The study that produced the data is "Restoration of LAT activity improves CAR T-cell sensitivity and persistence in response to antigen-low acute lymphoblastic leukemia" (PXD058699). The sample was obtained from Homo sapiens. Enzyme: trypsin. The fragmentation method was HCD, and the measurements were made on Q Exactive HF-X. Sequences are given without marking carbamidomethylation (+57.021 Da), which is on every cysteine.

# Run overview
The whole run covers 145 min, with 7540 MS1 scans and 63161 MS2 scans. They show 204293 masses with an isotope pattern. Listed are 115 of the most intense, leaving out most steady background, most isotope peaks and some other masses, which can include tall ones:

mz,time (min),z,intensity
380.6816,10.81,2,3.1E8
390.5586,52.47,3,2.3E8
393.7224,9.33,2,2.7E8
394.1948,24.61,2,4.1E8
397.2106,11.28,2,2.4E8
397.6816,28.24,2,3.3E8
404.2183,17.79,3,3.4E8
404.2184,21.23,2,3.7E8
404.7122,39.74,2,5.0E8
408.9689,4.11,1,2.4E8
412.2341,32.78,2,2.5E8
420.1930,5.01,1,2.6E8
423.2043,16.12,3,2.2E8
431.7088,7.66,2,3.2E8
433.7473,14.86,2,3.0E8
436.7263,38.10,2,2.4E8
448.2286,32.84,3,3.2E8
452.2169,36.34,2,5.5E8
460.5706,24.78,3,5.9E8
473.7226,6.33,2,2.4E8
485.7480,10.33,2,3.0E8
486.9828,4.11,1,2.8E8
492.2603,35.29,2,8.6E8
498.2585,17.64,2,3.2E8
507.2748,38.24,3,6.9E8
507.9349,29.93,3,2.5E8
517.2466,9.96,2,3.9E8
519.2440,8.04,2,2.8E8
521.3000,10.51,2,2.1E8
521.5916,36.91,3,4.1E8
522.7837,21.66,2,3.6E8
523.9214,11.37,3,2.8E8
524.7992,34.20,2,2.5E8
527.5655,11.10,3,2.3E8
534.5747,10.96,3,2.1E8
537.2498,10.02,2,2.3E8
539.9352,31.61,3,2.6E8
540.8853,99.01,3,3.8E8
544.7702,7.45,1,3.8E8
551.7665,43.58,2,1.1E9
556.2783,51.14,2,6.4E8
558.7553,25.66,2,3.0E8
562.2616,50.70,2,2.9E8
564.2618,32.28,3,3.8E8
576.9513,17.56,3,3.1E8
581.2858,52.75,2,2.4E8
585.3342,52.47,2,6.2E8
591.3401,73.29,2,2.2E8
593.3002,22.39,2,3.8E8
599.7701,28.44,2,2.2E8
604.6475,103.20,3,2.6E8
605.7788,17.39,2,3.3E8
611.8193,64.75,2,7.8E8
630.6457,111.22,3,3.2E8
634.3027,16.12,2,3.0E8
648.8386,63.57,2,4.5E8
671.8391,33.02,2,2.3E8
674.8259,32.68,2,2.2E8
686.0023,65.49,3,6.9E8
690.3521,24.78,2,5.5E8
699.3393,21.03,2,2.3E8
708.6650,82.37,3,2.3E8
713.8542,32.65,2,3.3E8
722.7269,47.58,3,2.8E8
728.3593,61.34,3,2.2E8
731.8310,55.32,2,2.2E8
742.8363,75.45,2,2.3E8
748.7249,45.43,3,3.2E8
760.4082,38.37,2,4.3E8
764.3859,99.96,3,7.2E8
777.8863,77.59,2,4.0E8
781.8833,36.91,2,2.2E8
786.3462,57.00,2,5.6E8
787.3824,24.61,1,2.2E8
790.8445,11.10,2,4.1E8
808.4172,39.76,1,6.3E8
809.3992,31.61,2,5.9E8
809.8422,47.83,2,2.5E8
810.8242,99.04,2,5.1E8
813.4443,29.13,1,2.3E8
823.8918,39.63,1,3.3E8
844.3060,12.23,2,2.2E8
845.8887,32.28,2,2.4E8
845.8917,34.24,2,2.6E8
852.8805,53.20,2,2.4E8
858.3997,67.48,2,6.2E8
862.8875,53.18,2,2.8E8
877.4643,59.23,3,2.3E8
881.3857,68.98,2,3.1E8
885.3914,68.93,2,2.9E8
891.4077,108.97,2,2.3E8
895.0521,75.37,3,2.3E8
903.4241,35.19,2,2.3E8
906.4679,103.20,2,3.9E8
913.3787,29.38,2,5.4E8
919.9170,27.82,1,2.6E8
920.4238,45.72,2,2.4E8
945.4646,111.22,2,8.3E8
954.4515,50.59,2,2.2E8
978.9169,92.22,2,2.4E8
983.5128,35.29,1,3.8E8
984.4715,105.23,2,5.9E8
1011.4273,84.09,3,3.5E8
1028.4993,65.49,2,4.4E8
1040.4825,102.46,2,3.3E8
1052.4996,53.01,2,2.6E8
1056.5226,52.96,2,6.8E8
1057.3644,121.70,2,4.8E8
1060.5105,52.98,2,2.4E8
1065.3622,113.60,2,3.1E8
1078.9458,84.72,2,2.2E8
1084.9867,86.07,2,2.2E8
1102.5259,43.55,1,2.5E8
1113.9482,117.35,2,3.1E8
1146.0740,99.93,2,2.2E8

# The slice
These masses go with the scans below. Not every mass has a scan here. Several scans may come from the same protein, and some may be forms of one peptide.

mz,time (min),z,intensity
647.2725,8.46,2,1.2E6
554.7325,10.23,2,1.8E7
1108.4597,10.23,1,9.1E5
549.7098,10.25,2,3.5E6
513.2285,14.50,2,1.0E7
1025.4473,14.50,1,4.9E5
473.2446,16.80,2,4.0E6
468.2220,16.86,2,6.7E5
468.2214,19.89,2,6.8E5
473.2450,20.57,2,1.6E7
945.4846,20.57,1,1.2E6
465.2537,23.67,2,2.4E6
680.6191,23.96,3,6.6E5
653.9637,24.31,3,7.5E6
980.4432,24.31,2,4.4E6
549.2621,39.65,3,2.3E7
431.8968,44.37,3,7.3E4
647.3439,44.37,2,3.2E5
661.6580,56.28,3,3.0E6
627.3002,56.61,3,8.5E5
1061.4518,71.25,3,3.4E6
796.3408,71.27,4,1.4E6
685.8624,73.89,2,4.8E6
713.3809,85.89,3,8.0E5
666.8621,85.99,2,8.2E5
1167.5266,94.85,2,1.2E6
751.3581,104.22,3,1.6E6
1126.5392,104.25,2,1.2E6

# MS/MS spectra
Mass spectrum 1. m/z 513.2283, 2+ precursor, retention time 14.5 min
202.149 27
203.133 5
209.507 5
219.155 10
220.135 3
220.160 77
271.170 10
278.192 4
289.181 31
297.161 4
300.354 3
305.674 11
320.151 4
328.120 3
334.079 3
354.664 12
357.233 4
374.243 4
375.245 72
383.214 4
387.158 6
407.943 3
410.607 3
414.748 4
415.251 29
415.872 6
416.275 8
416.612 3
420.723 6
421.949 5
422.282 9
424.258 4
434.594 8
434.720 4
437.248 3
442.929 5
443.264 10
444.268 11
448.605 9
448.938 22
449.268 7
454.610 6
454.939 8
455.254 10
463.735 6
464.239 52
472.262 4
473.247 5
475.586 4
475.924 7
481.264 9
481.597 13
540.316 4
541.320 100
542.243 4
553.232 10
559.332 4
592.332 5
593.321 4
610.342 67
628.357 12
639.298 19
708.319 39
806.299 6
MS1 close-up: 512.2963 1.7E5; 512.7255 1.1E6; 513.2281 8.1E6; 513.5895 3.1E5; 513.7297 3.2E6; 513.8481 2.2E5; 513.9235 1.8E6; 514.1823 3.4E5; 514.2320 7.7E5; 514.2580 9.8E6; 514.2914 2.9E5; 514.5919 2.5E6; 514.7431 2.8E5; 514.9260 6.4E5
Candidates:
1. SK[Label:2H(4)]S[Phospho]PS[Phospho]PPR[Label:13C(6)] (0.99)
Source protein: Apoptotic chromatin condensation inducer in the nucleus (ACIN1, Q9UKV3)
Fragment annotation: 278.19 y(2) +PR[Label:13C(6)], 375.25 y(3) +P, 542.24 y(4) +S[Phospho], 639.30 y(5) +P, 320.15 y(5)++, 806.30 y(6) +S[Phospho], 220.16 b(2) +SK[Label:2H(4)], 387.16 b(3) +S[Phospho], 357.23 y(3)-H2O, 444.27 y(4)-H3PO4, 541.32 y(5)-H3PO4, 708.32 y(6)-H3PO4, 354.66 y(6)-H3PO4++, 420.72 y(7)-H3PO4++, 202.15 b(2)-H2O, 203.13 b(2)-NH3, 289.18 b(3)-H3PO4, 553.23 b(5)-H3PO4, 464.24 precursor-H3PO4++

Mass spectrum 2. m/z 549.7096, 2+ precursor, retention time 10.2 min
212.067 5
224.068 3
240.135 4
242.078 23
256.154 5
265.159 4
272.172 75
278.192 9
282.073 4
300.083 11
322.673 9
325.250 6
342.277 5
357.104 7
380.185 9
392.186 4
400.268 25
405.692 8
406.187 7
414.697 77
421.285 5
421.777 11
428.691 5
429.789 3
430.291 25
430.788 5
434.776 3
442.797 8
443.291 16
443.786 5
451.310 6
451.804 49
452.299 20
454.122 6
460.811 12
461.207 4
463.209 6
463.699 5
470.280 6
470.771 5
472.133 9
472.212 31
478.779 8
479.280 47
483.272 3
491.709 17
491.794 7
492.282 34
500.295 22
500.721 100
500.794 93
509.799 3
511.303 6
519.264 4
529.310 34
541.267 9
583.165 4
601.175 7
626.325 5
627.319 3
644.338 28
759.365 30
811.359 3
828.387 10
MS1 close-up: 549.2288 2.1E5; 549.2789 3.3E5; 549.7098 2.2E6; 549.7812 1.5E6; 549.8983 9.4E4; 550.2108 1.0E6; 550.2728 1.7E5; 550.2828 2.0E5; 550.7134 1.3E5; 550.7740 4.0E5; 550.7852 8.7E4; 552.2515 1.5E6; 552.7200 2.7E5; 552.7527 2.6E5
Candidates:
1. GDS[Phospho]DDEKPR (0.99)
Source protein: Apoptotic chromatin condensation inducer in the nucleus (ACIN1, Q9UKV3)
Fragment annotation: 272.17 y(2) +PR, 400.27 y(3) +K, 529.31 y(4) +E, 265.16 y(4)++, 644.34 y(5) +D, 322.67 y(5)++, 759.37 y(6) +D, 380.19 y(6)++, 511.30 y(4)-H2O, 256.15 y(4)-H2O++, 626.33 y(5)-H2O, 828.39 y(7)-H3PO4, 414.70 y(7)-H3PO4++, 472.21 y(8)-H3PO4++, 242.08 b(3)-H3PO4, 357.10 b(4)-H3PO4, 472.13 b(5)-H3PO4, 601.18 b(6)-H3PO4, 500.72 precursor-H3PO4++

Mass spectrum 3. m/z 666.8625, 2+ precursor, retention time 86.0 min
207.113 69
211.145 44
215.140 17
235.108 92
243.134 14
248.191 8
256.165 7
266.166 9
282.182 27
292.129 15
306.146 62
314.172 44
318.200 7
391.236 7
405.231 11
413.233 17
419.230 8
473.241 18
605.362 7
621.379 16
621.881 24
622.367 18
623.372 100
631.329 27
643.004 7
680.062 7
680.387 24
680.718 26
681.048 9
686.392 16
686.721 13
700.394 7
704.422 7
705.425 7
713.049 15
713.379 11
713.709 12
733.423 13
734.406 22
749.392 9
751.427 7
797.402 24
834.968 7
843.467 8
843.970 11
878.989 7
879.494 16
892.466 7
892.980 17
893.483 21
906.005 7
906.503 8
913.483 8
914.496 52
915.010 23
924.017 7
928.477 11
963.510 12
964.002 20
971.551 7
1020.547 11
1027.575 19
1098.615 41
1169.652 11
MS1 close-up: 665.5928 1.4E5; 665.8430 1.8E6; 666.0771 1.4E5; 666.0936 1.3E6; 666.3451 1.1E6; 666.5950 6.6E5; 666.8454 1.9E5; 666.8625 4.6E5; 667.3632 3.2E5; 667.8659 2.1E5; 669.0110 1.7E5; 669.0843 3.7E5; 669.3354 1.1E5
Candidates:
1. YAALYQPLFDK[Label:2H(4)] (0.99)
Source protein: Nucleosome assembly protein 1-like 4 (NAP1L4, Q99733)
Fragment annotation: 266.17 y(2) +DK[Label:2H(4)], 413.23 y(3) +F, 623.37 y(5) +PL, 751.43 y(6) +Q, 914.50 y(7) +Y, 1027.58 y(8) +L, 1098.62 y(9) +A, 1169.65 y(10) +A, 235.11 b(2) +YA, 306.15 b(3) +A, 419.23 b(4) +L, 605.36 y(5)-H2O, 733.42 y(6)-H2O, 734.41 y(6)-NH3, 207.11 a(2), 391.24 a(4), 211.15 internal-PL, 256.17 internal-AAL, 292.13 internal-YQ, 473.24 internal-PLFD

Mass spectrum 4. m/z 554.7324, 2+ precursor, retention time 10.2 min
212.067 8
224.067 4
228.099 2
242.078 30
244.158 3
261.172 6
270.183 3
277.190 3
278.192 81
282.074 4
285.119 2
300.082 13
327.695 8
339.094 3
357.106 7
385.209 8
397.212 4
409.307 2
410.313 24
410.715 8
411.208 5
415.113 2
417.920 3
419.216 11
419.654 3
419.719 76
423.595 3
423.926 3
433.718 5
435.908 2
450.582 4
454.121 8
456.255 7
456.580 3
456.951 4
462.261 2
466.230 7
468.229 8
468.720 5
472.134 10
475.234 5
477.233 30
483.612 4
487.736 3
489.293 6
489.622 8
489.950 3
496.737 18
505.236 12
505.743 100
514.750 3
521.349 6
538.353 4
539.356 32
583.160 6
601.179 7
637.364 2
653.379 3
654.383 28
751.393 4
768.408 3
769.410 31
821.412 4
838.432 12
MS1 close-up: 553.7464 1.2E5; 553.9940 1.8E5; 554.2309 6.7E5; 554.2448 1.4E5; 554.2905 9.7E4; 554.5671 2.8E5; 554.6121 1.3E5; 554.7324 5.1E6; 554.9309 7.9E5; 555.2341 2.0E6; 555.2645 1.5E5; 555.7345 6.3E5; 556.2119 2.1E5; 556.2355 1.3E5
Relative to scan 2, this peptide measures about 10.05 Da heavier. Shifted by that mass, divided by the ion's charge: scan 2's y(3) to 410.31, y(4) to 539.36, y(4)++ to 270.18, y(5) to 654.38, y(5)++ to 327.70.
Candidates:
1. GDS[Phospho]DDEK[Label:2H(4)]PR[Label:13C(6)] (0.99)
Source protein: Apoptotic chromatin condensation inducer in the nucleus (ACIN1, Q9UKV3)
Fragment annotation: 278.19 y(2) +PR[Label:13C(6)], 410.31 y(3) +K[Label:2H(4)], 539.36 y(4) +E, 270.18 y(4)++, 654.38 y(5) +D, 327.70 y(5)++, 769.41 y(6) +D, 385.21 y(6)++, 521.35 y(4)-H2O, 751.39 y(6)-H2O, 838.43 y(7)-H3PO4, 419.72 y(7)-H3PO4++, 477.23 y(8)-H3PO4++, 242.08 b(3)-H3PO4, 357.11 b(4)-H3PO4, 472.13 b(5)-H3PO4, 601.18 b(6)-H3PO4, 505.74 precursor-H3PO4++

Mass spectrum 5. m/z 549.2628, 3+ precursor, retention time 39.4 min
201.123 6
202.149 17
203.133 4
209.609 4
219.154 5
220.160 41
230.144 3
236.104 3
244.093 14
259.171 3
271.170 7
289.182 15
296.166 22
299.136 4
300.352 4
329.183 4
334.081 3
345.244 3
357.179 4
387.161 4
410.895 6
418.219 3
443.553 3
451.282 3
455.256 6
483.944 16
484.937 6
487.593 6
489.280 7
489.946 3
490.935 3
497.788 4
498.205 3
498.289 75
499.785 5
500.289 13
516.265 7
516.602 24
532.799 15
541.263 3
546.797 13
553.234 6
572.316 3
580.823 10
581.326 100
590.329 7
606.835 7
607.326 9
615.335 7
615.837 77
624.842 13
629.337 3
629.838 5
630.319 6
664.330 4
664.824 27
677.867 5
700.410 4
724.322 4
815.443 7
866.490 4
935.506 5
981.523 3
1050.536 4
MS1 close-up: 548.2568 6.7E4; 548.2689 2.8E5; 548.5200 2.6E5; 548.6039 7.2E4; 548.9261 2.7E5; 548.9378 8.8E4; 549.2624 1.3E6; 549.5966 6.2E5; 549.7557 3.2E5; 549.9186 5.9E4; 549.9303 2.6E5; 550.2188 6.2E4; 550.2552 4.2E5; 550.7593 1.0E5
Relative to scan 1, the neutral mass is about 620.32 Da heavier. Shared peaks include scan 1's b(2) and b(3). Moved by the same mass, divided by the ion's charge: scan 1's y(5)++ to 630.32 (y(10)++ here).
Candidates:
1. SK[Label:2H(4)]S[Phospho]PS[Phospho]PPR[Label:13C(6)]LTEDR[Label:13C(6)] (0.75)
2. S[Phospho]K[Label:2H(4)]SPS[Phospho]PPR[Label:13C(6)]LTEDR[Label:13C(6)] (0.05)
Source protein: Apoptotic chromatin condensation inducer in the nucleus (ACIN1, Q9UKV3), if the peptide is right
Fragment annotation, assuming the first: 296.17 y(2) +DR[Label:13C(6)], 498.29 y(8)++, 630.32 y(10)++ +PS[Phospho], 220.16 b(2) +SK[Label:2H(4)], 387.16 b(3) +S[Phospho], 489.28 y(8)-H2O++, 532.80 y(9)-H3PO4++, 581.33 y(10)-H3PO4++, 664.82 y(11)-H3PO4++, 202.15 b(2)-H2O, 203.13 b(2)-NH3, 289.18 b(3)-H3PO4, 553.23 b(5)-H3PO4, 724.32 b(12)-H2O++, 516.60 precursor-H3PO4+++, 700.41 internal-PPR[Label:13C(6)]LTE

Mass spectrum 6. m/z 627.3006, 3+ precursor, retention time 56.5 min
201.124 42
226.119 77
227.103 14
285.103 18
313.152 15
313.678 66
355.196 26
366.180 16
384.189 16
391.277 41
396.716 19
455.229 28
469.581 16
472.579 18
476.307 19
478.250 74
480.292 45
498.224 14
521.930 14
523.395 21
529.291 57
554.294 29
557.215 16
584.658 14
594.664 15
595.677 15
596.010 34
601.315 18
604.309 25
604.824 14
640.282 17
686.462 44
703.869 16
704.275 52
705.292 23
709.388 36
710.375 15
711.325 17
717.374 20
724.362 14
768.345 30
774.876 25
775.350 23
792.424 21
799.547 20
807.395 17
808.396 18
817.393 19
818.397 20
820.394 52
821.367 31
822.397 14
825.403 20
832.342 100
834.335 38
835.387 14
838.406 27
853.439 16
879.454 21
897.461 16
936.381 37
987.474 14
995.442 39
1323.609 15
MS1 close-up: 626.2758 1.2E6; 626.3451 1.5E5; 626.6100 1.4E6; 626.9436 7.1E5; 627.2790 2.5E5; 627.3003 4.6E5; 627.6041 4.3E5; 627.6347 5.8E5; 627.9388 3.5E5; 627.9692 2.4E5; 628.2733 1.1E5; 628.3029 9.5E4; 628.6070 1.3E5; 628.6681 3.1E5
Candidates:
1. LSMPQSAAVSTT[Phospho]PPHNR[Label:13C(6)] (0.65)
Source protein: Ral GTPase-activating protein subunit beta (RALGAPB, Q86X10), if the peptide is right
Fragment annotation: 529.29 y(4), 313.68 y(5)++ +P, 995.44 y(8) +STT[Phospho], 498.22 y(8)++, 1323.61 y(12), 774.88 y(14)++ +PQ, 201.12 b(2) +LS, 709.39 y(6)-H3PO4, 355.20 y(6)-H3PO4++, 897.46 y(8)-H3PO4

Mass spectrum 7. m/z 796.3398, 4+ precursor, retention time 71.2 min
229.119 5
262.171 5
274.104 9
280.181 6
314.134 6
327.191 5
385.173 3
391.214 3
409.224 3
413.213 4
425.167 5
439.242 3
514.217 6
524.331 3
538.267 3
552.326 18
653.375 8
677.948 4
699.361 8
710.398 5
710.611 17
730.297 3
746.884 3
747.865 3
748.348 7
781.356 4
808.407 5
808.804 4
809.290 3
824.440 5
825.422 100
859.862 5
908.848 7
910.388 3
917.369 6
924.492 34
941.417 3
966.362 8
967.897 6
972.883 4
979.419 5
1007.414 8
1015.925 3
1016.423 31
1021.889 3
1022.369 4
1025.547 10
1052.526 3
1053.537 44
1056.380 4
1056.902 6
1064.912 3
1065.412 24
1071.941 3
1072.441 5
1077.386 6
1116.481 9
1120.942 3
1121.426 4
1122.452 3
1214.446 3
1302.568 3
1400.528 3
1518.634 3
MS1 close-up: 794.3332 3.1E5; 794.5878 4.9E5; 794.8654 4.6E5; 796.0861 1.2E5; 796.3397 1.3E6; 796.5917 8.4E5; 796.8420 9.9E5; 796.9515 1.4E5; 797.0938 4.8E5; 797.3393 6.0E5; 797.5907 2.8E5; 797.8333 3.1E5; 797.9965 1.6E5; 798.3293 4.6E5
Candidates:
1. R[Label:13C(6)]EFITGDVEPTDAESEWHS[Phospho]ENEEEEK[Label:2H(4)] (0.99)
Source protein: Nucleosome assembly protein 1-like 4 (NAP1L4, Q99733)
Fragment annotation: 280.18 y(2) +EK[Label:2H(4)], 409.22 y(3) +E, 538.27 y(4) +E, 781.36 y(6) +NE, 910.39 y(7) +E, 1077.39 y(8) +S[Phospho], 1214.45 y(9) +H, 1400.53 y(10) +W, 808.80 y(12)++ +SE, 908.85 y(14)++ +AE, 966.36 y(15)++ +D, 1065.41 y(17)++ +PT, 710.61 y(17)+++, 1007.41 y(25)+++, 439.24 b(3) +R[Label:13C(6)]EF, 552.33 b(4) +I, 653.38 b(5) +T, 327.19 b(5)++, 710.40 b(6) +G, 825.42 b(7) +D, 413.21 b(7)++, 924.49 b(8) +V, 1053.54 b(9) +E, 262.17 y(2)-H2O, 391.21 y(3)-H2O, 979.42 y(8)-H3PO4, 1116.48 y(9)-H3PO4, 1302.57 y(10)-H3PO4, 1518.63 y(12)-H3PO4, 859.86 y(14)-H3PO4++, 917.37 y(15)-H3PO4++, 967.90 y(16)-H3PO4++, 1016.42 y(17)-H3PO4++, 1056.90 y(17)-NH3++, 1120.94 y(18)-H2O++, 1121.43 y(18)-NH3++, 808.41 b(7)-NH3, 524.33 a(4), 229.12 internal-VE, 274.10 internal-TGD, 314.13 internal-PTD, 385.17 internal-PTDA, 514.22 internal-PTDAE

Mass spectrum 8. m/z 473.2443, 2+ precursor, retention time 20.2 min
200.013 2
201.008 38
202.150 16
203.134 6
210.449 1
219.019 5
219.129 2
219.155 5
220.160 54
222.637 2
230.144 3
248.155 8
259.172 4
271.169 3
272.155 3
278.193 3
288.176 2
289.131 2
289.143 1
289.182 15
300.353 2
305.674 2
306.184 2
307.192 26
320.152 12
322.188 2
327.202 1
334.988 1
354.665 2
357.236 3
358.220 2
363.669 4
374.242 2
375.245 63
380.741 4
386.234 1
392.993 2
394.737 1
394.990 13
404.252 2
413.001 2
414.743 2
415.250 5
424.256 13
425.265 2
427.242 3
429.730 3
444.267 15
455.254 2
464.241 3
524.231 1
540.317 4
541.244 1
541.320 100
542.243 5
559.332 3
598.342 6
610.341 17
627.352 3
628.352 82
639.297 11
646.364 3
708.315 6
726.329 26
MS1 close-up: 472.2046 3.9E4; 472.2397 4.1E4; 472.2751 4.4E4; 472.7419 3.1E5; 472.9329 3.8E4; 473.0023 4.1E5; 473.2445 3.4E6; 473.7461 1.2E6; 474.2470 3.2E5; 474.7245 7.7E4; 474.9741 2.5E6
Relative to scan 1, the neutral mass is about 79.97 Da lighter. The peaks in common include that scan's b(2), y(2), y(3), y(4), y(5) and y(5)++. Moved by the same mass: scan 1's b(3) to 307.19, y(6) to 726.33.
Candidates:
1. SK[Label:2H(4)]SPS[Phospho]PPR[Label:13C(6)] (0.99)
Source protein: Apoptotic chromatin condensation inducer in the nucleus (ACIN1, Q9UKV3)
Fragment annotation: 278.19 y(2) +PR[Label:13C(6)], 375.25 y(3) +P, 542.24 y(4) +S[Phospho], 639.30 y(5) +P, 320.15 y(5)++, 726.33 y(6) +S, 363.67 y(6)++, 429.73 y(7)++ +K[Label:2H(4)], 220.16 b(2) +SK[Label:2H(4)], 307.19 b(3) +S, 357.24 y(3)-H2O, 358.22 y(3)-NH3, 444.27 y(4)-H3PO4, 524.23 y(4)-H2O, 222.64 y(4)-H3PO4++, 541.32 y(5)-H3PO4, 628.35 y(6)-H3PO4, 708.32 y(6)-H2O, 354.67 y(6)-H2O++, 380.74 y(7)-H3PO4++, 202.15 b(2)-H2O, 203.13 b(2)-NH3, 289.18 b(3)-H2O, 386.23 b(4)-H2O, 424.26 precursor-H3PO4++, 464.24 precursor-H2O++

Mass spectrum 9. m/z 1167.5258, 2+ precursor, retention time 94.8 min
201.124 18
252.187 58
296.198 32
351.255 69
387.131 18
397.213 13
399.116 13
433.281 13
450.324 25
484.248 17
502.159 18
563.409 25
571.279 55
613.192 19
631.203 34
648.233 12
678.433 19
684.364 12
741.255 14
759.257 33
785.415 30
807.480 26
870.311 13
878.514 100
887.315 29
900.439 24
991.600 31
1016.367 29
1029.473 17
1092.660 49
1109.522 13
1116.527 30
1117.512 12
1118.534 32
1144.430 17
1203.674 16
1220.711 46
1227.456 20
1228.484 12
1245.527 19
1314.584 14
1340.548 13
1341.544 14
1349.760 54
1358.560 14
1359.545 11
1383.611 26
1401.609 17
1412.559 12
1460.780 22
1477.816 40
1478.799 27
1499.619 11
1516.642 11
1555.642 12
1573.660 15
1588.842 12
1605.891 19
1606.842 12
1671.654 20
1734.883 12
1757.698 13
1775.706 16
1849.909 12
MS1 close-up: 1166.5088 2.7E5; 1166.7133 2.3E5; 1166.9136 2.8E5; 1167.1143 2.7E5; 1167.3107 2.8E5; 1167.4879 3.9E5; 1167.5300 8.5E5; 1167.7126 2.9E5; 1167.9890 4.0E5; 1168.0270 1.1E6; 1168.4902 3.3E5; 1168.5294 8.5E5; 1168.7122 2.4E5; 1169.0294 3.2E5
Candidates:
1. MS[Phospho]GEDEQQEQTIAEDLVVTK[Label:2H(4)] (0.99)
Source protein: Proliferation-associated protein 2G4 (PA2G4, Q9UQ80)
Fragment annotation: 252.19 y(2) +TK[Label:2H(4)], 351.26 y(3) +V, 450.32 y(4) +V, 563.41 y(5) +L, 678.43 y(6) +D, 807.48 y(7) +E, 878.51 y(8) +A, 991.60 y(9) +I, 1092.66 y(10) +T, 1220.71 y(11) +Q, 1349.76 y(12) +E, 1477.82 y(13) +Q, 1605.89 y(14) +Q, 1849.91 y(16) +DE, 1203.67 y(11)-NH3, 1460.78 y(13)-NH3, 1588.84 y(14)-NH3, 387.13 b(4)-H3PO4, 502.16 b(5)-H3PO4, 631.20 b(6)-H3PO4, 759.26 b(7)-H3PO4, 887.32 b(8)-H3PO4, 1016.37 b(9)-H3PO4, 1144.43 b(10)-H3PO4, 1358.56 b(12)-H3PO4, 1118.53 precursor-H3PO4++, 201.12 internal-VT

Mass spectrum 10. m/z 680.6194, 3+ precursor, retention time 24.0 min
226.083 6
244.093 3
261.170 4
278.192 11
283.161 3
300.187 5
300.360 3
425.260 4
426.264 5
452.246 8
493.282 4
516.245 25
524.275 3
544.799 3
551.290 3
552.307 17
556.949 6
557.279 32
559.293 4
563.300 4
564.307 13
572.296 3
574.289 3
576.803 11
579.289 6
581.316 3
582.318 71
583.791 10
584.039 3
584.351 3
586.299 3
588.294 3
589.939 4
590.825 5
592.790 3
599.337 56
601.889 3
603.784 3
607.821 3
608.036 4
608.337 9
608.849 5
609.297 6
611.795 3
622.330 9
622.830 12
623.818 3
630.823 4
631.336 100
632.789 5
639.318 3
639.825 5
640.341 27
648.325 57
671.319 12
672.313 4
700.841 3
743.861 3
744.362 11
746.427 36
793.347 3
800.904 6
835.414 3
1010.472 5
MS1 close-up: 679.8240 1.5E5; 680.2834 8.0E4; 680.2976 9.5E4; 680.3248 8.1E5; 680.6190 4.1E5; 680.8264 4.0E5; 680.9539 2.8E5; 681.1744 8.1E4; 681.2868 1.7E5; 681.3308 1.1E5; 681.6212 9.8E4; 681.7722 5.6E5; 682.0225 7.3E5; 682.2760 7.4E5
Candidates:
1. S[Phospho]SSISEEK[Label:2H(4)]GDS[Phospho]DDEK[Label:2H(4)]PR[Label:13C(6)] (0.25)
2. SSS[Phospho]ISEEK[Label:2H(4)]GDS[Phospho]DDEK[Label:2H(4)]PR[Label:13C(6)] (0.20)
3. SS[Phospho]SISEEK[Label:2H(4)]GDS[Phospho]DDEK[Label:2H(4)]PR[Label:13C(6)] (0.15)
Source protein: Apoptotic chromatin condensation inducer in the nucleus (ACIN1, Q9UKV3), if the peptide is right
Fragment annotation, assuming the first: 278.19 y(2) +PR[Label:13C(6)], 793.35 y(13)++, 261.17 y(2)-NH3, 1010.47 y(9)-H3PO4, 611.80 y(10)-H2O++, 700.84 y(12)-H3PO4++, 744.36 y(13)-H3PO4++, 800.90 y(14)-H3PO4++, 244.09 b(3)-H3PO4

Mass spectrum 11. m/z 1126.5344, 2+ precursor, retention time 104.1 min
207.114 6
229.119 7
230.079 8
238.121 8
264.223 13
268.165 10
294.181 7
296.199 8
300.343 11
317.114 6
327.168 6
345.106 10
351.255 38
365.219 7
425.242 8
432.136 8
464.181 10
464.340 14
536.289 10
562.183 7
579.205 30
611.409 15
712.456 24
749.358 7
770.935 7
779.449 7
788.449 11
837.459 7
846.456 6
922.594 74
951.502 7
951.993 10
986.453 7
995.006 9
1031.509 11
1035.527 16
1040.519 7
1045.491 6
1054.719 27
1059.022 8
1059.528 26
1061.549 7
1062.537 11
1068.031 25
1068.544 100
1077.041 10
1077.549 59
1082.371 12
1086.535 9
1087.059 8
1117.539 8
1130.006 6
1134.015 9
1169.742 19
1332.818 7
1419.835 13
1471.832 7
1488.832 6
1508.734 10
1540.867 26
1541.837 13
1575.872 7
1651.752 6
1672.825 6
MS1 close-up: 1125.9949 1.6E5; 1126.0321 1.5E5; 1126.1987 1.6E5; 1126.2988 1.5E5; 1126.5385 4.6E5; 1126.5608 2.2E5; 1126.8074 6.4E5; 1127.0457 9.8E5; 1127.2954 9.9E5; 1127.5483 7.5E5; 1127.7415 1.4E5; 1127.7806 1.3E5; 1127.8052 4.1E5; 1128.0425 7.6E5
Candidates:
1. FSNDDSS[Phospho]SYDK[Label:2H(4)]PITFLSLK[Label:2H(4)] (0.75)
2. FSNDDS[Phospho]SSYDK[Label:2H(4)]PITFLSLK[Label:2H(4)] (0.20)
Source protein: Ral GTPase-activating protein subunit beta (RALGAPB, Q86X10)
Fragment annotation, assuming the first: 264.22 y(2) +LK[Label:2H(4)], 351.26 y(3) +S, 464.34 y(4) +L, 611.41 y(5) +F, 712.46 y(6) +T, 922.59 y(8) +PI, 1054.72 y(9) +K[Label:2H(4)], 1169.74 y(10) +D, 1332.82 y(11) +Y, 1419.84 y(12) +S, 464.18 b(4), 579.21 b(5) +D, 788.45 y(14)-H3PO4++, 562.18 b(5)-NH3, 207.11 a(2), 1077.55 precursor-H3PO4++, 1117.54 precursor-H2O++, 230.08 internal-ND, 345.11 internal-NDD, 432.14 internal-SNDD

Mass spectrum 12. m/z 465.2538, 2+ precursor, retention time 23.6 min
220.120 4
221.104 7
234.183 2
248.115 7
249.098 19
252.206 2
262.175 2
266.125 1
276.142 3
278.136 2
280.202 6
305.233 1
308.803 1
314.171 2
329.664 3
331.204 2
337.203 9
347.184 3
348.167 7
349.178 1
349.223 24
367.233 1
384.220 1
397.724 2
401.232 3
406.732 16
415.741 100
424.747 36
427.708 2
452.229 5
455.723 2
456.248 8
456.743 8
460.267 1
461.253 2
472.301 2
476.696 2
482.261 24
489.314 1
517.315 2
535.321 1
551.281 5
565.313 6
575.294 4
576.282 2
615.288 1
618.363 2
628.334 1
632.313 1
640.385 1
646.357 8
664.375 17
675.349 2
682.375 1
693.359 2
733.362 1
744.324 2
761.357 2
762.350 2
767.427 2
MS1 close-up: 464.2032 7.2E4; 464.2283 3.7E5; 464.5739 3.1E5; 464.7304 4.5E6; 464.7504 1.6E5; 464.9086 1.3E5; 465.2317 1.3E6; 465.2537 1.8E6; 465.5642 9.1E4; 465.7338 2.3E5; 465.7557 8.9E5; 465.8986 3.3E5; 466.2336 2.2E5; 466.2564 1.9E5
Candidates:
1. QHVIDGEK[Label:2H(4)] (0.99)
Source protein: Proliferation-associated protein 2G4 (PA2G4, Q9UQ80)
Fragment annotation: 337.20 y(3) +GEK[Label:2H(4)], 452.23 y(4) +D, 565.31 y(5) +I, 664.38 y(6) +V, 266.13 b(2) +QH, 248.12 b(2)-H2O, 249.10 b(2)-NH3, 347.18 b(3)-H2O, 348.17 b(3)-NH3, 460.27 b(4)-H2O, 461.25 b(4)-NH3, 575.29 b(5)-H2O, 576.28 b(5)-NH3, 632.31 b(6)-H2O, 761.36 b(7)-H2O, 762.35 b(7)-NH3, 456.25 precursor-H2O++, 456.74 precursor-NH3++

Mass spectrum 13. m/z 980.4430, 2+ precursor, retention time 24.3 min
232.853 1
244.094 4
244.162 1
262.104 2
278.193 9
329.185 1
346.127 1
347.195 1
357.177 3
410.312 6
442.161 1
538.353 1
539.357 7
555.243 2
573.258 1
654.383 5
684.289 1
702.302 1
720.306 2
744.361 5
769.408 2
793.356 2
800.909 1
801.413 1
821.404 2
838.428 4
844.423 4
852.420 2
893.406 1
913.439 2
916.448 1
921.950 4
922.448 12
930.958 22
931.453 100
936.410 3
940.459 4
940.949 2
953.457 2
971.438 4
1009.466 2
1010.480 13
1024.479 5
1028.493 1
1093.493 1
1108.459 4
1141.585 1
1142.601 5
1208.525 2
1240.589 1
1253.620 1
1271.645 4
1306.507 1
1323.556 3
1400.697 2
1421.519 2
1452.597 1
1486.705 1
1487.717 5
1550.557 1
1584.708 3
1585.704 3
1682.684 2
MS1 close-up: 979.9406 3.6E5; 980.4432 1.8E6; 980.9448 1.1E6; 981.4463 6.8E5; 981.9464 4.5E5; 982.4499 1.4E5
Compared with scan 4, the neutral mass is about 851.42 Da heavier. Recurring here: that scan's y(2), y(3), y(4), y(5) and y(6).
Candidates:
1. SSSISEEK[Label:2H(4)]GDS[Phospho]DDEK[Label:2H(4)]PR[Label:13C(6)] (0.99)
Source protein: Apoptotic chromatin condensation inducer in the nucleus (ACIN1, Q9UKV3)
Fragment annotation: 278.19 y(2) +PR[Label:13C(6)], 410.31 y(3) +K[Label:2H(4)], 539.36 y(4) +E, 654.38 y(5) +D, 769.41 y(6) +D, 936.41 y(7) +S[Phospho], 1108.46 y(9) +GD, 1240.59 y(10) +K[Label:2H(4)], 1585.70 y(13) +SEE, 793.36 y(13)++, 893.41 y(15)++ +SI, 262.10 b(3) +SSS, 720.31 b(7), 852.42 b(8) +K[Label:2H(4)], 1024.48 b(10) +GD, 1306.51 b(12) +S[Phospho]D, 1421.52 b(13) +D, 1550.56 b(14) +E, 1682.68 b(15) +K[Label:2H(4)], 838.43 y(7)-H3PO4, 953.46 y(8)-H3PO4, 1010.48 y(9)-H3PO4, 1142.60 y(10)-H3PO4, 1271.65 y(11)-H3PO4, 1400.70 y(12)-H3PO4, 1487.72 y(13)-H3PO4, 744.36 y(13)-H3PO4++, 800.91 y(14)-H3PO4++, 844.42 y(15)-H3PO4++, 244.09 b(3)-H2O, 357.18 b(4)-H2O, 573.26 b(6)-H2O, 702.30 b(7)-H2O, 1093.49 b(11)-H3PO4, 1208.53 b(12)-H3PO4, 1323.56 b(13)-H3PO4, 1452.60 b(14)-H3PO4, 1584.71 b(15)-H3PO4, 931.45 precursor-H3PO4++, 971.44 precursor-H2O++, 346.13 internal-SEE, 801.41 y(14)-H3PO4++ isotope

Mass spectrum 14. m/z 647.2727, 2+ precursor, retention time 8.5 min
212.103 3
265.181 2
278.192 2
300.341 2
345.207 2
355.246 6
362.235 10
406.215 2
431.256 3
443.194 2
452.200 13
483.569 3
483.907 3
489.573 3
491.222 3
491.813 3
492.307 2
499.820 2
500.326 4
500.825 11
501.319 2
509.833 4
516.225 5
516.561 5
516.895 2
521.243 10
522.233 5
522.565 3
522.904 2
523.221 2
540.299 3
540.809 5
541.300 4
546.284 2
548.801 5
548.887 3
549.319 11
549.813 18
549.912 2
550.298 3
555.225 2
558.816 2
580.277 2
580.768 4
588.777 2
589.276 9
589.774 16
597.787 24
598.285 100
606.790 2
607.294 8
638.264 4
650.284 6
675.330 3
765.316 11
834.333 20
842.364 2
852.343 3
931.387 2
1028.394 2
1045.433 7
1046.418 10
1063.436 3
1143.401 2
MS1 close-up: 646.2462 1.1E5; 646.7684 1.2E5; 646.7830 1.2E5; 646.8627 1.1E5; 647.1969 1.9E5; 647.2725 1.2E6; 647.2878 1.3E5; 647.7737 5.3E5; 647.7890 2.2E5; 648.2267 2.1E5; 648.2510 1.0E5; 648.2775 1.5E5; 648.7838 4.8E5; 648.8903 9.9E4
Candidates:
1. R[Label:13C(6)]NEDEDS[Phospho]PNK[Label:2H(4)] (0.99)
Source protein: Large ribosomal subunit protein eL31 (RPL31, P62899)
Fragment annotation: 265.18 y(2) +NK[Label:2H(4)], 362.24 y(3) +P, 406.22 b(3) +R[Label:13C(6)]NE, 521.24 b(4) +D, 650.28 b(5) +E, 765.32 b(6) +D, 1143.40 b(9) +S[Phospho]PN, 345.21 y(3)-NH3, 431.26 y(4)-H3PO4, 546.28 y(5)-H3PO4, 675.33 y(6)-H3PO4, 834.33 b(7)-H3PO4, 931.39 b(8)-H3PO4, 1045.43 b(9)-H3PO4, 523.22 b(9)-H3PO4++, 598.29 precursor-H3PO4++, 638.26 precursor-H2O++, 212.10 internal-PN

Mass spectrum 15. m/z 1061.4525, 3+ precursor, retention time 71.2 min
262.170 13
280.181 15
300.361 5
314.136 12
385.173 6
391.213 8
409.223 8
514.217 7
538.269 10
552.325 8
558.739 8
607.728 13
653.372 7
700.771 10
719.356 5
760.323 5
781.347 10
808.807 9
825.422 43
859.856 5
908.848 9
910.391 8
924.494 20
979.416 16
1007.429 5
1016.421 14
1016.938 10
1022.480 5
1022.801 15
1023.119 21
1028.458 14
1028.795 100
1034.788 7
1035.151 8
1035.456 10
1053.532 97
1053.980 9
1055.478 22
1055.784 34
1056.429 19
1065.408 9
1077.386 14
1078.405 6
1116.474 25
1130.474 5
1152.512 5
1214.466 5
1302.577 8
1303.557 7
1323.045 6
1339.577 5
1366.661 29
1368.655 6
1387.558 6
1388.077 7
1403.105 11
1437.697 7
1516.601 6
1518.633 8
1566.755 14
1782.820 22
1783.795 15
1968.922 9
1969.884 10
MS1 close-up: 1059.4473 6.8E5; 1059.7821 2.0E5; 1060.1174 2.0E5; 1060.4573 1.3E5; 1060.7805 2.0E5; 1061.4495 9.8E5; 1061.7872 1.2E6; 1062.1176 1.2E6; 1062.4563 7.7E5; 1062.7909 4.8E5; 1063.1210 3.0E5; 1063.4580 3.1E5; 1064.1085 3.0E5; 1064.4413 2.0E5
Same neutral mass as scan 7, at another charge and at about the same time. Recurring here: that scan's y(4), y(6), y(7), y(8), y(9), y(12)++, y(14)++ and y(17)++.
Candidates:
1. R[Label:13C(6)]EFITGDVEPTDAESEWHS[Phospho]ENEEEEK[Label:2H(4)] (0.99)
Source protein: Nucleosome assembly protein 1-like 4 (NAP1L4, Q99733)
Fragment annotation: 280.18 y(2) +EK[Label:2H(4)], 409.22 y(3) +E, 538.27 y(4) +E, 781.35 y(6) +NE, 910.39 y(7) +E, 1077.39 y(8) +S[Phospho], 1214.47 y(9) +H, 607.73 y(9)++, 700.77 y(10)++ +W, 808.81 y(12)++ +SE, 908.85 y(14)++ +AE, 1065.41 y(17)++ +PTD, 552.33 b(4), 653.37 b(5) +T, 825.42 b(7) +GD, 924.49 b(8) +V, 1053.53 b(9) +E, 1366.66 b(12) +PTD, 1437.70 b(13) +A, 719.36 b(13)++, 1566.76 b(14) +E, 1782.82 b(16) +SE, 1968.92 b(17) +W, 1323.05 b(22)++, 1387.56 b(23)++ +E, 1516.60 b(25)++ +EE, 262.17 y(2)-H2O, 391.21 y(3)-H2O, 979.42 y(8)-H3PO4, 1116.47 y(9)-H3PO4, 558.74 y(9)-H3PO4++, 1302.58 y(10)-H3PO4, 1518.63 y(12)-H3PO4, 859.86 y(14)-H3PO4++, 1016.42 y(17)-H3PO4++, 1130.47 y(19)-H3PO4++, 1152.51 b(20)-H3PO4++, 1403.11 b(24)-H3PO4++, 1028.80 precursor-H3PO4+++, 1055.78 precursor-NH3+++, 314.14 internal-PTD, 385.17 internal-PTDA, 514.22 internal-PTDAE

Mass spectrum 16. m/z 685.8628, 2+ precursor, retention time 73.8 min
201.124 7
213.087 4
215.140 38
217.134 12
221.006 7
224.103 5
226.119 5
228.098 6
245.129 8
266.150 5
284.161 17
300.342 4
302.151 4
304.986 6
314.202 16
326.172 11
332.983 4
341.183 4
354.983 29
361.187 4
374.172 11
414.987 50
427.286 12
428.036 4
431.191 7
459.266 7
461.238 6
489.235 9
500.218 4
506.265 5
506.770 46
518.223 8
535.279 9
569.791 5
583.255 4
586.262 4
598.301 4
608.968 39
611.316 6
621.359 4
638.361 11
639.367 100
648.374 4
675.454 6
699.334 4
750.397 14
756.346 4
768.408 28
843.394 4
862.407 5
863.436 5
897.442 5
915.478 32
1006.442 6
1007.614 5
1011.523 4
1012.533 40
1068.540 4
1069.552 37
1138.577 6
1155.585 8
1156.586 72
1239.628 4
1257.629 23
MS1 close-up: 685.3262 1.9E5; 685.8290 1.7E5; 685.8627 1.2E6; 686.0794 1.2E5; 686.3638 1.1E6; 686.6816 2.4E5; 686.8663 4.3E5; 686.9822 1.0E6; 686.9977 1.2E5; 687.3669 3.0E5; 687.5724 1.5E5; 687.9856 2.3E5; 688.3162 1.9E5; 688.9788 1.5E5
Candidates:
1. ITSGPFEPDLYK[Label:2H(4)] (0.99)
Source protein: Proliferation-associated protein 2G4 (PA2G4, Q9UQ80)
Fragment annotation: 314.20 y(2) +YK[Label:2H(4)], 427.29 y(3) +L, 639.37 y(5) +PD, 768.41 y(6) +E, 915.48 y(7) +F, 1012.53 y(8) +P, 506.77 y(8)++, 1069.55 y(9) +G, 535.28 y(9)++, 1156.59 y(10) +S, 1257.63 y(11) +T, 215.14 b(2) +IT, 621.36 y(5)-H2O, 750.40 y(6)-H2O, 1138.58 y(10)-H2O, 569.79 y(10)-H2O++, 1239.63 y(11)-H2O, 284.16 b(3)-H2O, 341.18 b(4)-H2O, 213.09 internal-PD, 217.13 internal-PF-CO, 245.13 internal-PF, 302.15 internal-GPF, 326.17 internal-PDL, 374.17 internal-PFE, 431.19 internal-GPFE, 489.24 internal-PDLY, 699.33 internal-PFEPDL

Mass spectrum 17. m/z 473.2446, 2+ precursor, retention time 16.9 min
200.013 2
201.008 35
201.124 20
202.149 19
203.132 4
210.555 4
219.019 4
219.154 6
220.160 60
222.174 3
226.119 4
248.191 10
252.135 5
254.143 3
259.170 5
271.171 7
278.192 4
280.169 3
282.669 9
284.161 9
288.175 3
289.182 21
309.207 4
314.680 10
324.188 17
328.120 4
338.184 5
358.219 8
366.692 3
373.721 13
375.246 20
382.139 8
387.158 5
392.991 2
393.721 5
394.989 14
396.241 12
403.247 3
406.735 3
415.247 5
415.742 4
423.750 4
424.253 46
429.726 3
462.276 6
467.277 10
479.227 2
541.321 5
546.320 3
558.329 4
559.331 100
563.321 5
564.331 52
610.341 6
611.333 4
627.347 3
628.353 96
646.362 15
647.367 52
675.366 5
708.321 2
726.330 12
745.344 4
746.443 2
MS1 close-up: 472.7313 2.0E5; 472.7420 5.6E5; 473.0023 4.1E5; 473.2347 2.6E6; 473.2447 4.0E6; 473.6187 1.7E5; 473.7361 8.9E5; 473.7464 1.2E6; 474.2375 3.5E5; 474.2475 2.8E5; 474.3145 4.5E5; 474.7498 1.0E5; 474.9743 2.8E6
The same precursor as scan 8, but 3 min earlier. A modification may sit on another residue here, which would move the fragments between the two sites. Recurring here: that scan's b(2), y(2), y(3), y(6) and y(7)++.
Candidates:
1. SK[Label:2H(4)]S[Phospho]PSPPR[Label:13C(6)] (0.99)
Source protein: Apoptotic chromatin condensation inducer in the nucleus (ACIN1, Q9UKV3)
Fragment annotation: 278.19 y(2) +PR[Label:13C(6)], 375.25 y(3) +P, 462.28 y(4) +S, 559.33 y(5) +P, 280.17 y(5)++, 726.33 y(6) +S[Phospho], 429.73 y(7)++ +K[Label:2H(4)], 220.16 b(2) +SK[Label:2H(4)], 387.16 b(3) +S[Phospho], 358.22 y(3)-NH3, 541.32 y(5)-H2O, 628.35 y(6)-H3PO4, 708.32 y(6)-H2O, 314.68 y(6)-H3PO4++, 202.15 b(2)-H2O, 203.13 b(2)-NH3, 289.18 b(3)-H3PO4, 424.25 precursor-H3PO4++

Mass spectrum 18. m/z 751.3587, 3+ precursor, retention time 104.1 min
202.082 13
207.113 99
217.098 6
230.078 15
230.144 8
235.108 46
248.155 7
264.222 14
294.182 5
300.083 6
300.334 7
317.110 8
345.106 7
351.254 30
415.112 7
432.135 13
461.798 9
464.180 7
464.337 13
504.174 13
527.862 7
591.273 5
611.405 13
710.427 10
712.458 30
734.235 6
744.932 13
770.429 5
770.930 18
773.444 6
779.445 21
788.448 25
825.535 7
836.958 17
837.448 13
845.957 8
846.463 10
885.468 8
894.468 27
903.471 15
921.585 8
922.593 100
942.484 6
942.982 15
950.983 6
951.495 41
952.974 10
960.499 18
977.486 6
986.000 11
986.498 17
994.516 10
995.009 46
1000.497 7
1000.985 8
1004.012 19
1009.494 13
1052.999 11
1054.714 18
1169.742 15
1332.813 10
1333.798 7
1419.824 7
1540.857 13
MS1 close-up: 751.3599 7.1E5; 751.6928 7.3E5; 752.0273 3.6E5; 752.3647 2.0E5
Candidates:
1. FSNDDSS[Phospho]SYDK[Label:2H(4)]PITFLSLK[Label:2H(4)] (0.80)
2. FSNDDS[Phospho]SSYDK[Label:2H(4)]PITFLSLK[Label:2H(4)] (0.10)
3. FSNDDSSS[Phospho]YDK[Label:2H(4)]PITFLSLK[Label:2H(4)] (0.05)
Source protein: Ral GTPase-activating protein subunit beta (RALGAPB, Q86X10)
Fragment annotation, assuming the first: 264.22 y(2) +LK[Label:2H(4)], 351.25 y(3) +S, 464.34 y(4) +L, 611.41 y(5) +F, 712.46 y(6) +T, 825.54 y(7) +I, 922.59 y(8) +P, 461.80 y(8)++, 1054.71 y(9) +K[Label:2H(4)], 527.86 y(9)++, 1169.74 y(10) +D, 1332.81 y(11) +Y, 1419.82 y(12) +S, 710.43 y(12)++, 837.45 y(14)++ +SS[Phospho], 1009.49 y(17)++ +NDD, 1053.00 y(18)++ +S, 235.11 b(2) +FS, 464.18 b(4) +ND, 744.93 y(13)-H3PO4++, 788.45 y(14)-H3PO4++, 845.96 y(15)-H3PO4++, 903.47 y(16)-H3PO4++, 960.50 y(17)-H3PO4++, 1000.50 y(17)-H2O++, 1000.99 y(17)-NH3++, 1004.01 y(18)-H3PO4++, 217.10 b(2)-H2O, 207.11 a(2), 202.08 internal-SN, 230.08 internal-ND, 248.16 internal-DK[Label:2H(4)], 317.11 internal-SND, 345.11 internal-NDD, 432.14 internal-SNDD, 846.46 y(15)-H3PO4++ isotope

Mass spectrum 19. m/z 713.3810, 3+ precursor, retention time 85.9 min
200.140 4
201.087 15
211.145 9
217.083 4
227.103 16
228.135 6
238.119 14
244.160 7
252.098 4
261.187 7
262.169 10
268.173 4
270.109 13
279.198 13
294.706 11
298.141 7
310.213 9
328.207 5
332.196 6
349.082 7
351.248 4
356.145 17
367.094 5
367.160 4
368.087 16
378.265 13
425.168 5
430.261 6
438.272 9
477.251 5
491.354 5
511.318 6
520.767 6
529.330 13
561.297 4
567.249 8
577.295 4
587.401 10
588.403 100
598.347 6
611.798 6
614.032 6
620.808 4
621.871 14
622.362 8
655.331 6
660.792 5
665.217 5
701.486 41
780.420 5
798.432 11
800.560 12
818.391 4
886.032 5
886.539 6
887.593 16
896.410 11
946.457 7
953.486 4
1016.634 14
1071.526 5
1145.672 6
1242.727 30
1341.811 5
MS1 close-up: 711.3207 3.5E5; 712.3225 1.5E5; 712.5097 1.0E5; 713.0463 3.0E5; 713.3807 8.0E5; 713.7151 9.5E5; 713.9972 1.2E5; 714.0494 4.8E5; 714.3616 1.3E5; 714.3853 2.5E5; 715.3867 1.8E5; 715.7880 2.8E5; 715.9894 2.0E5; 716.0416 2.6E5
Candidates:
1. AES[Phospho]PAEK[Label:2H(4)]VPEESVLPLVQK[Label:2H(4)] (0.99)
Source protein: Apoptotic chromatin condensation inducer in the nucleus (ACIN1, Q9UKV3)
Fragment annotation: 279.20 y(2) +QK[Label:2H(4)], 378.27 y(3) +V, 491.35 y(4) +L, 588.40 y(5) +P, 294.71 y(5)++, 701.49 y(6) +L, 351.25 y(6)++, 800.56 y(7) +V, 887.59 y(8) +S, 1016.63 y(9) +E, 1145.67 y(10) +E, 1242.73 y(11) +P, 621.87 y(11)++, 1341.81 y(12) +V, 886.03 y(16)++, 201.09 b(2) +AE, 368.09 b(3) +S[Phospho], 665.22 b(6) +PAE, 896.41 b(8) +K[Label:2H(4)]V, 261.19 y(2)-H2O, 262.17 y(2)-NH3, 270.11 b(3)-H3PO4, 367.16 b(4)-H3PO4, 567.25 b(6)-H3PO4, 798.43 b(8)-H3PO4, 577.30 b(11)-H3PO4++, 620.81 b(12)-H3PO4++, 660.79 b(12)-H2O++, 200.14 internal-VQ-CO, 211.15 internal-LP, 217.08 internal-ES, 227.10 internal-PE, 228.14 internal-VQ, 298.14 internal-PAE, 310.21 internal-VLP, 356.15 internal-PEE, 430.26 internal-PAEK[Label:2H(4)], 438.27 internal-PLVQ, 529.33 internal-PAEK[Label:2H(4)]V, 655.33 internal-PEESVL, 886.54 y(16)++ isotope

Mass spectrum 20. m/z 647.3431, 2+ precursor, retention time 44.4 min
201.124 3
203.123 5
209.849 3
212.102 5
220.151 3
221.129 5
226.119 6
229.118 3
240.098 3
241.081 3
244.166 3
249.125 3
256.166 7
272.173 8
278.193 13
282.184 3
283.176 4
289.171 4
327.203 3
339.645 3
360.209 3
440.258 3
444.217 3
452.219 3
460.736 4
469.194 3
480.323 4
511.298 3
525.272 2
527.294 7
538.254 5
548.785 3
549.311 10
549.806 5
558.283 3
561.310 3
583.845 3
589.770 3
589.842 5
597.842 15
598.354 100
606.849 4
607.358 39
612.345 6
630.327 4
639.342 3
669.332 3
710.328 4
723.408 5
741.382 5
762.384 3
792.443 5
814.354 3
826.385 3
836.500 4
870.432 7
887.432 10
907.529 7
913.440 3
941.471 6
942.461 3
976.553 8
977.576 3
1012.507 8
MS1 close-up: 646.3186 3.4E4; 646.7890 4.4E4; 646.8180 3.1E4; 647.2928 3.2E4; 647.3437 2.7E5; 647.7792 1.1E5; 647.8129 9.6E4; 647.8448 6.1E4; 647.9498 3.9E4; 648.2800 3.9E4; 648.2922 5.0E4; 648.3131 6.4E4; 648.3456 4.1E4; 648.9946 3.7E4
Candidates:
1. GR[Label:13C(6)]S[Phospho]AINEVVTR[Label:13C(6)] (0.99)
Source protein: Large ribosomal subunit protein eL31 (RPL31, P62899)
Fragment annotation: 282.18 y(2) +TR[Label:13C(6)], 480.32 y(4) +VV, 723.41 y(6) +NE, 836.50 y(7) +I, 907.53 y(8) +A, 220.15 b(2) +GR[Label:13C(6)], 814.35 b(7), 913.44 b(8) +V, 1012.51 b(9) +V, 976.55 y(9)-H3PO4, 203.12 b(2)-NH3, 289.17 b(3)-H3PO4, 360.21 b(4)-H3PO4, 598.35 precursor-H3PO4++

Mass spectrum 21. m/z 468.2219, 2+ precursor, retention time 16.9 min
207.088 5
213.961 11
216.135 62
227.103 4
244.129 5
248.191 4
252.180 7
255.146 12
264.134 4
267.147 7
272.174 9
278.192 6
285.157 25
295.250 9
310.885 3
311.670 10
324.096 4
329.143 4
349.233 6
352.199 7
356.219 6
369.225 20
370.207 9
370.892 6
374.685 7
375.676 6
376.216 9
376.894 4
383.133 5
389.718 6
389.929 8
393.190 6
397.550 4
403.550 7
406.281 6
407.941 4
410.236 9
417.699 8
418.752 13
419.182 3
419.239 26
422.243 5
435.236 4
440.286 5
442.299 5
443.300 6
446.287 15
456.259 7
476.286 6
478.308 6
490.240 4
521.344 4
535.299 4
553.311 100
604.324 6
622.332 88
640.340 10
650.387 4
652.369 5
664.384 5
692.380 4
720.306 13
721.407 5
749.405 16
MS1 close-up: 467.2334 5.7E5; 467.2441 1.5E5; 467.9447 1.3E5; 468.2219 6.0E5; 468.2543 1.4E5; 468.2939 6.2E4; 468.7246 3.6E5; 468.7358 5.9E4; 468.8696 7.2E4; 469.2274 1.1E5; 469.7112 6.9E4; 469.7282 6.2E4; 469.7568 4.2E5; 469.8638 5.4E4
Candidates:
1. SKS[Phospho]PSPPR (0.99)
Source protein: Apoptotic chromatin condensation inducer in the nucleus (ACIN1, Q9UKV3)
Fragment annotation: 272.17 y(2) +PR, 369.23 y(3) +P, 456.26 y(4) +S, 553.31 y(5) +P, 720.31 y(6) +S[Phospho], 216.14 b(2) +SK, 383.13 b(3) +S[Phospho], 255.15 y(2)-NH3, 352.20 y(3)-NH3, 535.30 y(5)-H2O, 622.33 y(6)-H3PO4, 311.67 y(6)-H3PO4++, 285.16 b(3)-H3PO4, 419.24 precursor-H3PO4++

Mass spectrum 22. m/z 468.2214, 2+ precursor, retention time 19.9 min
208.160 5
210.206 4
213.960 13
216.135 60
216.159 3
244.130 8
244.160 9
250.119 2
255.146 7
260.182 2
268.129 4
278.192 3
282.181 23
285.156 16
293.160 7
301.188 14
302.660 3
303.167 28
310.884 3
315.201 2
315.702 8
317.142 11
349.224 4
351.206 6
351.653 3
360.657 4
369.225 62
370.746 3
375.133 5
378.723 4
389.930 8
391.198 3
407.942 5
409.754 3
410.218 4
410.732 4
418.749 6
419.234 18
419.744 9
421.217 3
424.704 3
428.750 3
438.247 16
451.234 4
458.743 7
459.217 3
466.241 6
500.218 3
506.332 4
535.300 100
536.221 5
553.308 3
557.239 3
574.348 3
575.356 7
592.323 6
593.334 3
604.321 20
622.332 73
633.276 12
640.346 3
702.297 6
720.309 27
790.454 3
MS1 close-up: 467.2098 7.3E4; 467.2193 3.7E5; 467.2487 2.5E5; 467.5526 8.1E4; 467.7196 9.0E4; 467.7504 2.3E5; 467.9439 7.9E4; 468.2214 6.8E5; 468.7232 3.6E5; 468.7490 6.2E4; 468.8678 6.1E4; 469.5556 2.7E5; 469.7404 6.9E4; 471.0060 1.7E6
The same precursor as scan 21, but 3 min later. A modification may sit on another residue here, which would move the fragments between the two sites. The peaks in common include scan 21's b(2), y(3) and y(6).
Candidates:
1. SKSPS[Phospho]PPR (0.99)
Source protein: Apoptotic chromatin condensation inducer in the nucleus (ACIN1, Q9UKV3)
Fragment annotation: 369.23 y(3) +PPR, 536.22 y(4) +S[Phospho], 633.28 y(5) +P, 317.14 y(5)++, 720.31 y(6) +S, 360.66 y(6)++, 424.70 y(7)++ +K, 216.14 b(2) +SK, 303.17 b(3) +S, 255.15 y(2)-NH3, 438.25 y(4)-H3PO4, 535.30 y(5)-H3PO4, 622.33 y(6)-H3PO4, 702.30 y(6)-H2O, 351.65 y(6)-H2O++, 285.16 b(3)-H2O, 419.23 precursor-H3PO4++, 459.22 precursor-H2O++

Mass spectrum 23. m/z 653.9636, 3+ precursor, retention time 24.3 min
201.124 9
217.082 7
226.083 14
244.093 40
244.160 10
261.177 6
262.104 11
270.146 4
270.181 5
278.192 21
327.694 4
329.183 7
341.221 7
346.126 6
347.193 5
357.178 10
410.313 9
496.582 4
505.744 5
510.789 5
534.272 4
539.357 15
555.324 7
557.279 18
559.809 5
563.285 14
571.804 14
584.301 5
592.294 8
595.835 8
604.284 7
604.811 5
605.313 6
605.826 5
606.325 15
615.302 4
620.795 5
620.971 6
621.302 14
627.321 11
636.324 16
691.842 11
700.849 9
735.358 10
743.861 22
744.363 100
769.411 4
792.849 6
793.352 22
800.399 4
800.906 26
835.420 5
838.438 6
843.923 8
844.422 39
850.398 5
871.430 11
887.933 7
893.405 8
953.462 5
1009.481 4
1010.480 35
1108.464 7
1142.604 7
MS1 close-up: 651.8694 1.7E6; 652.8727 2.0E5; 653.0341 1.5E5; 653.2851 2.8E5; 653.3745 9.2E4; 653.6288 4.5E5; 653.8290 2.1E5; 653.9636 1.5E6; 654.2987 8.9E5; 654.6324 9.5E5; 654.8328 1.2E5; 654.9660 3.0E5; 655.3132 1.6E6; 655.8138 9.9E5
Same neutral mass as scan 13, in a different charge state and at about the same time. Shared peaks include that scan's b(3), y(2), y(3), y(4), y(6), y(9), y(13)++ and y(15)++.
Candidates:
1. SSSISEEK[Label:2H(4)]GDS[Phospho]DDEK[Label:2H(4)]PR[Label:13C(6)] (0.99)
Source protein: Apoptotic chromatin condensation inducer in the nucleus (ACIN1, Q9UKV3)
Fragment annotation: 278.19 y(2) +PR[Label:13C(6)], 410.31 y(3) +K[Label:2H(4)], 539.36 y(4) +E, 270.18 y(4)++, 327.69 y(5)++ +D, 769.41 y(6) +D, 1108.46 y(9) +GDS[Phospho], 620.80 y(10)++ +K[Label:2H(4)], 793.35 y(13)++ +SEE, 893.41 y(15)++ +SI, 262.10 b(3) +SSS, 261.18 y(4)-H2O++, 838.44 y(7)-H3PO4, 953.46 y(8)-H3PO4, 1010.48 y(9)-H3PO4, 505.74 y(9)-H3PO4++, 1142.60 y(10)-H3PO4, 571.80 y(10)-H3PO4++, 636.32 y(11)-H3PO4++, 700.85 y(12)-H3PO4++, 744.36 y(13)-H3PO4++, 800.91 y(14)-H3PO4++, 844.42 y(15)-H3PO4++, 887.93 y(16)-H3PO4++, 244.09 b(3)-H2O, 357.18 b(4)-H2O, 621.30 precursor-H3PO4+++, 201.12 internal-SI, 217.08 internal-SE, 346.13 internal-SEE

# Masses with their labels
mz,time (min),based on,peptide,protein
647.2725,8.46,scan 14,R[Label:13C(6)]NEDEDS[Phospho]PNK[Label:2H(4)],RPL31
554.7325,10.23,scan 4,GDS[Phospho]DDEK[Label:2H(4)]PR[Label:13C(6)],ACIN1
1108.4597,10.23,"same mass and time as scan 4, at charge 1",GDS[Phospho]DDEK[Label:2H(4)]PR[Label:13C(6)],ACIN1
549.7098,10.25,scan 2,GDS[Phospho]DDEKPR,ACIN1
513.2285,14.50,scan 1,SK[Label:2H(4)]S[Phospho]PS[Phospho]PPR[Label:13C(6)],ACIN1
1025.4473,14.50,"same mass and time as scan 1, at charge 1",SK[Label:2H(4)]S[Phospho]PS[Phospho]PPR[Label:13C(6)],ACIN1
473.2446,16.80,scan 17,SK[Label:2H(4)]S[Phospho]PSPPR[Label:13C(6)],ACIN1
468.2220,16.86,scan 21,SKS[Phospho]PSPPR,ACIN1
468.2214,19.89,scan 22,SKSPS[Phospho]PPR,ACIN1
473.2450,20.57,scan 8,SK[Label:2H(4)]SPS[Phospho]PPR[Label:13C(6)],ACIN1
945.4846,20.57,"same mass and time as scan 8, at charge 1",SK[Label:2H(4)]SPS[Phospho]PPR[Label:13C(6)],ACIN1
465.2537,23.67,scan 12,QHVIDGEK[Label:2H(4)],PA2G4
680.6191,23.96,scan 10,S[Phospho]SSISEEK[Label:2H(4)]GDS[Phospho]DDEK[Label:2H(4)]PR[Label:13C(6)] (only a guess),"ACIN1, if the peptide is right"
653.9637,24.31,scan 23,SSSISEEK[Label:2H(4)]GDS[Phospho]DDEK[Label:2H(4)]PR[Label:13C(6)],ACIN1
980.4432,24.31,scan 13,SSSISEEK[Label:2H(4)]GDS[Phospho]DDEK[Label:2H(4)]PR[Label:13C(6)],ACIN1
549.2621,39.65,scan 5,SK[Label:2H(4)]S[Phospho]PS[Phospho]PPR[Label:13C(6)]LTEDR[Label:13C(6)] (uncertain),"ACIN1, if the peptide is right"
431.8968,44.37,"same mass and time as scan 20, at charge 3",GR[Label:13C(6)]S[Phospho]AINEVVTR[Label:13C(6)],RPL31
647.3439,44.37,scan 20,GR[Label:13C(6)]S[Phospho]AINEVVTR[Label:13C(6)],RPL31
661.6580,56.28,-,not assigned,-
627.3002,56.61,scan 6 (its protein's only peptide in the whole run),LSMPQSAAVSTT[Phospho]PPHNR[Label:13C(6)] (uncertain),"RALGAPB, if the peptide is right (rests on one peptide)"
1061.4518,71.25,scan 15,R[Label:13C(6)]EFITGDVEPTDAESEWHS[Phospho]ENEEEEK[Label:2H(4)],NAP1L4
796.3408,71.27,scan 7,R[Label:13C(6)]EFITGDVEPTDAESEWHS[Phospho]ENEEEEK[Label:2H(4)],NAP1L4
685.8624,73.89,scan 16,ITSGPFEPDLYK[Label:2H(4)],PA2G4
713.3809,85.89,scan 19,AES[Phospho]PAEK[Label:2H(4)]VPEESVLPLVQK[Label:2H(4)],ACIN1
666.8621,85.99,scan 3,YAALYQPLFDK[Label:2H(4)],NAP1L4
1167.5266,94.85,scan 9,MS[Phospho]GEDEQQEQTIAEDLVVTK[Label:2H(4)],PA2G4
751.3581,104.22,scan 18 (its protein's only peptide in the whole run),FSNDDSS[Phospho]SYDK[Label:2H(4)]PITFLSLK[Label:2H(4)] (site uncertain),RALGAPB (rests on one peptide)
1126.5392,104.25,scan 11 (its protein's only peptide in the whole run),FSNDDSS[Phospho]SYDK[Label:2H(4)]PITFLSLK[Label:2H(4)] (site uncertain),RALGAPB (rests on one peptide)

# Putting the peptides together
- Scans 1, 2, 4, 8, 13, 17, 19, 21, 22 and 23: 4 peptides of Apoptotic chromatin condensation inducer in the nucleus (ACIN1, Q9UKV3). These scans cover residues 206-222, 384-391 and 488-506 of its 1341 residues. Scans 5 and 10 may belong here too.
- Scans 3, 7 and 15: 2 peptides of Nucleosome assembly protein 1-like 4 (NAP1L4, Q99733). These scans cover residues 95-105 and 107-132 of its 375 residues.
- Scans 9, 12 and 16: 3 peptides of Proliferation-associated protein 2G4 (PA2G4, Q9UQ80). These scans cover residues 1-20, 192-199 and 333-344 of its 394 residues.
- Scans 14 and 20: 2 peptides of Large ribosomal subunit protein eL31 (RPL31, P62899). These scans cover residues 13-23 and 92-101 of its 125 residues.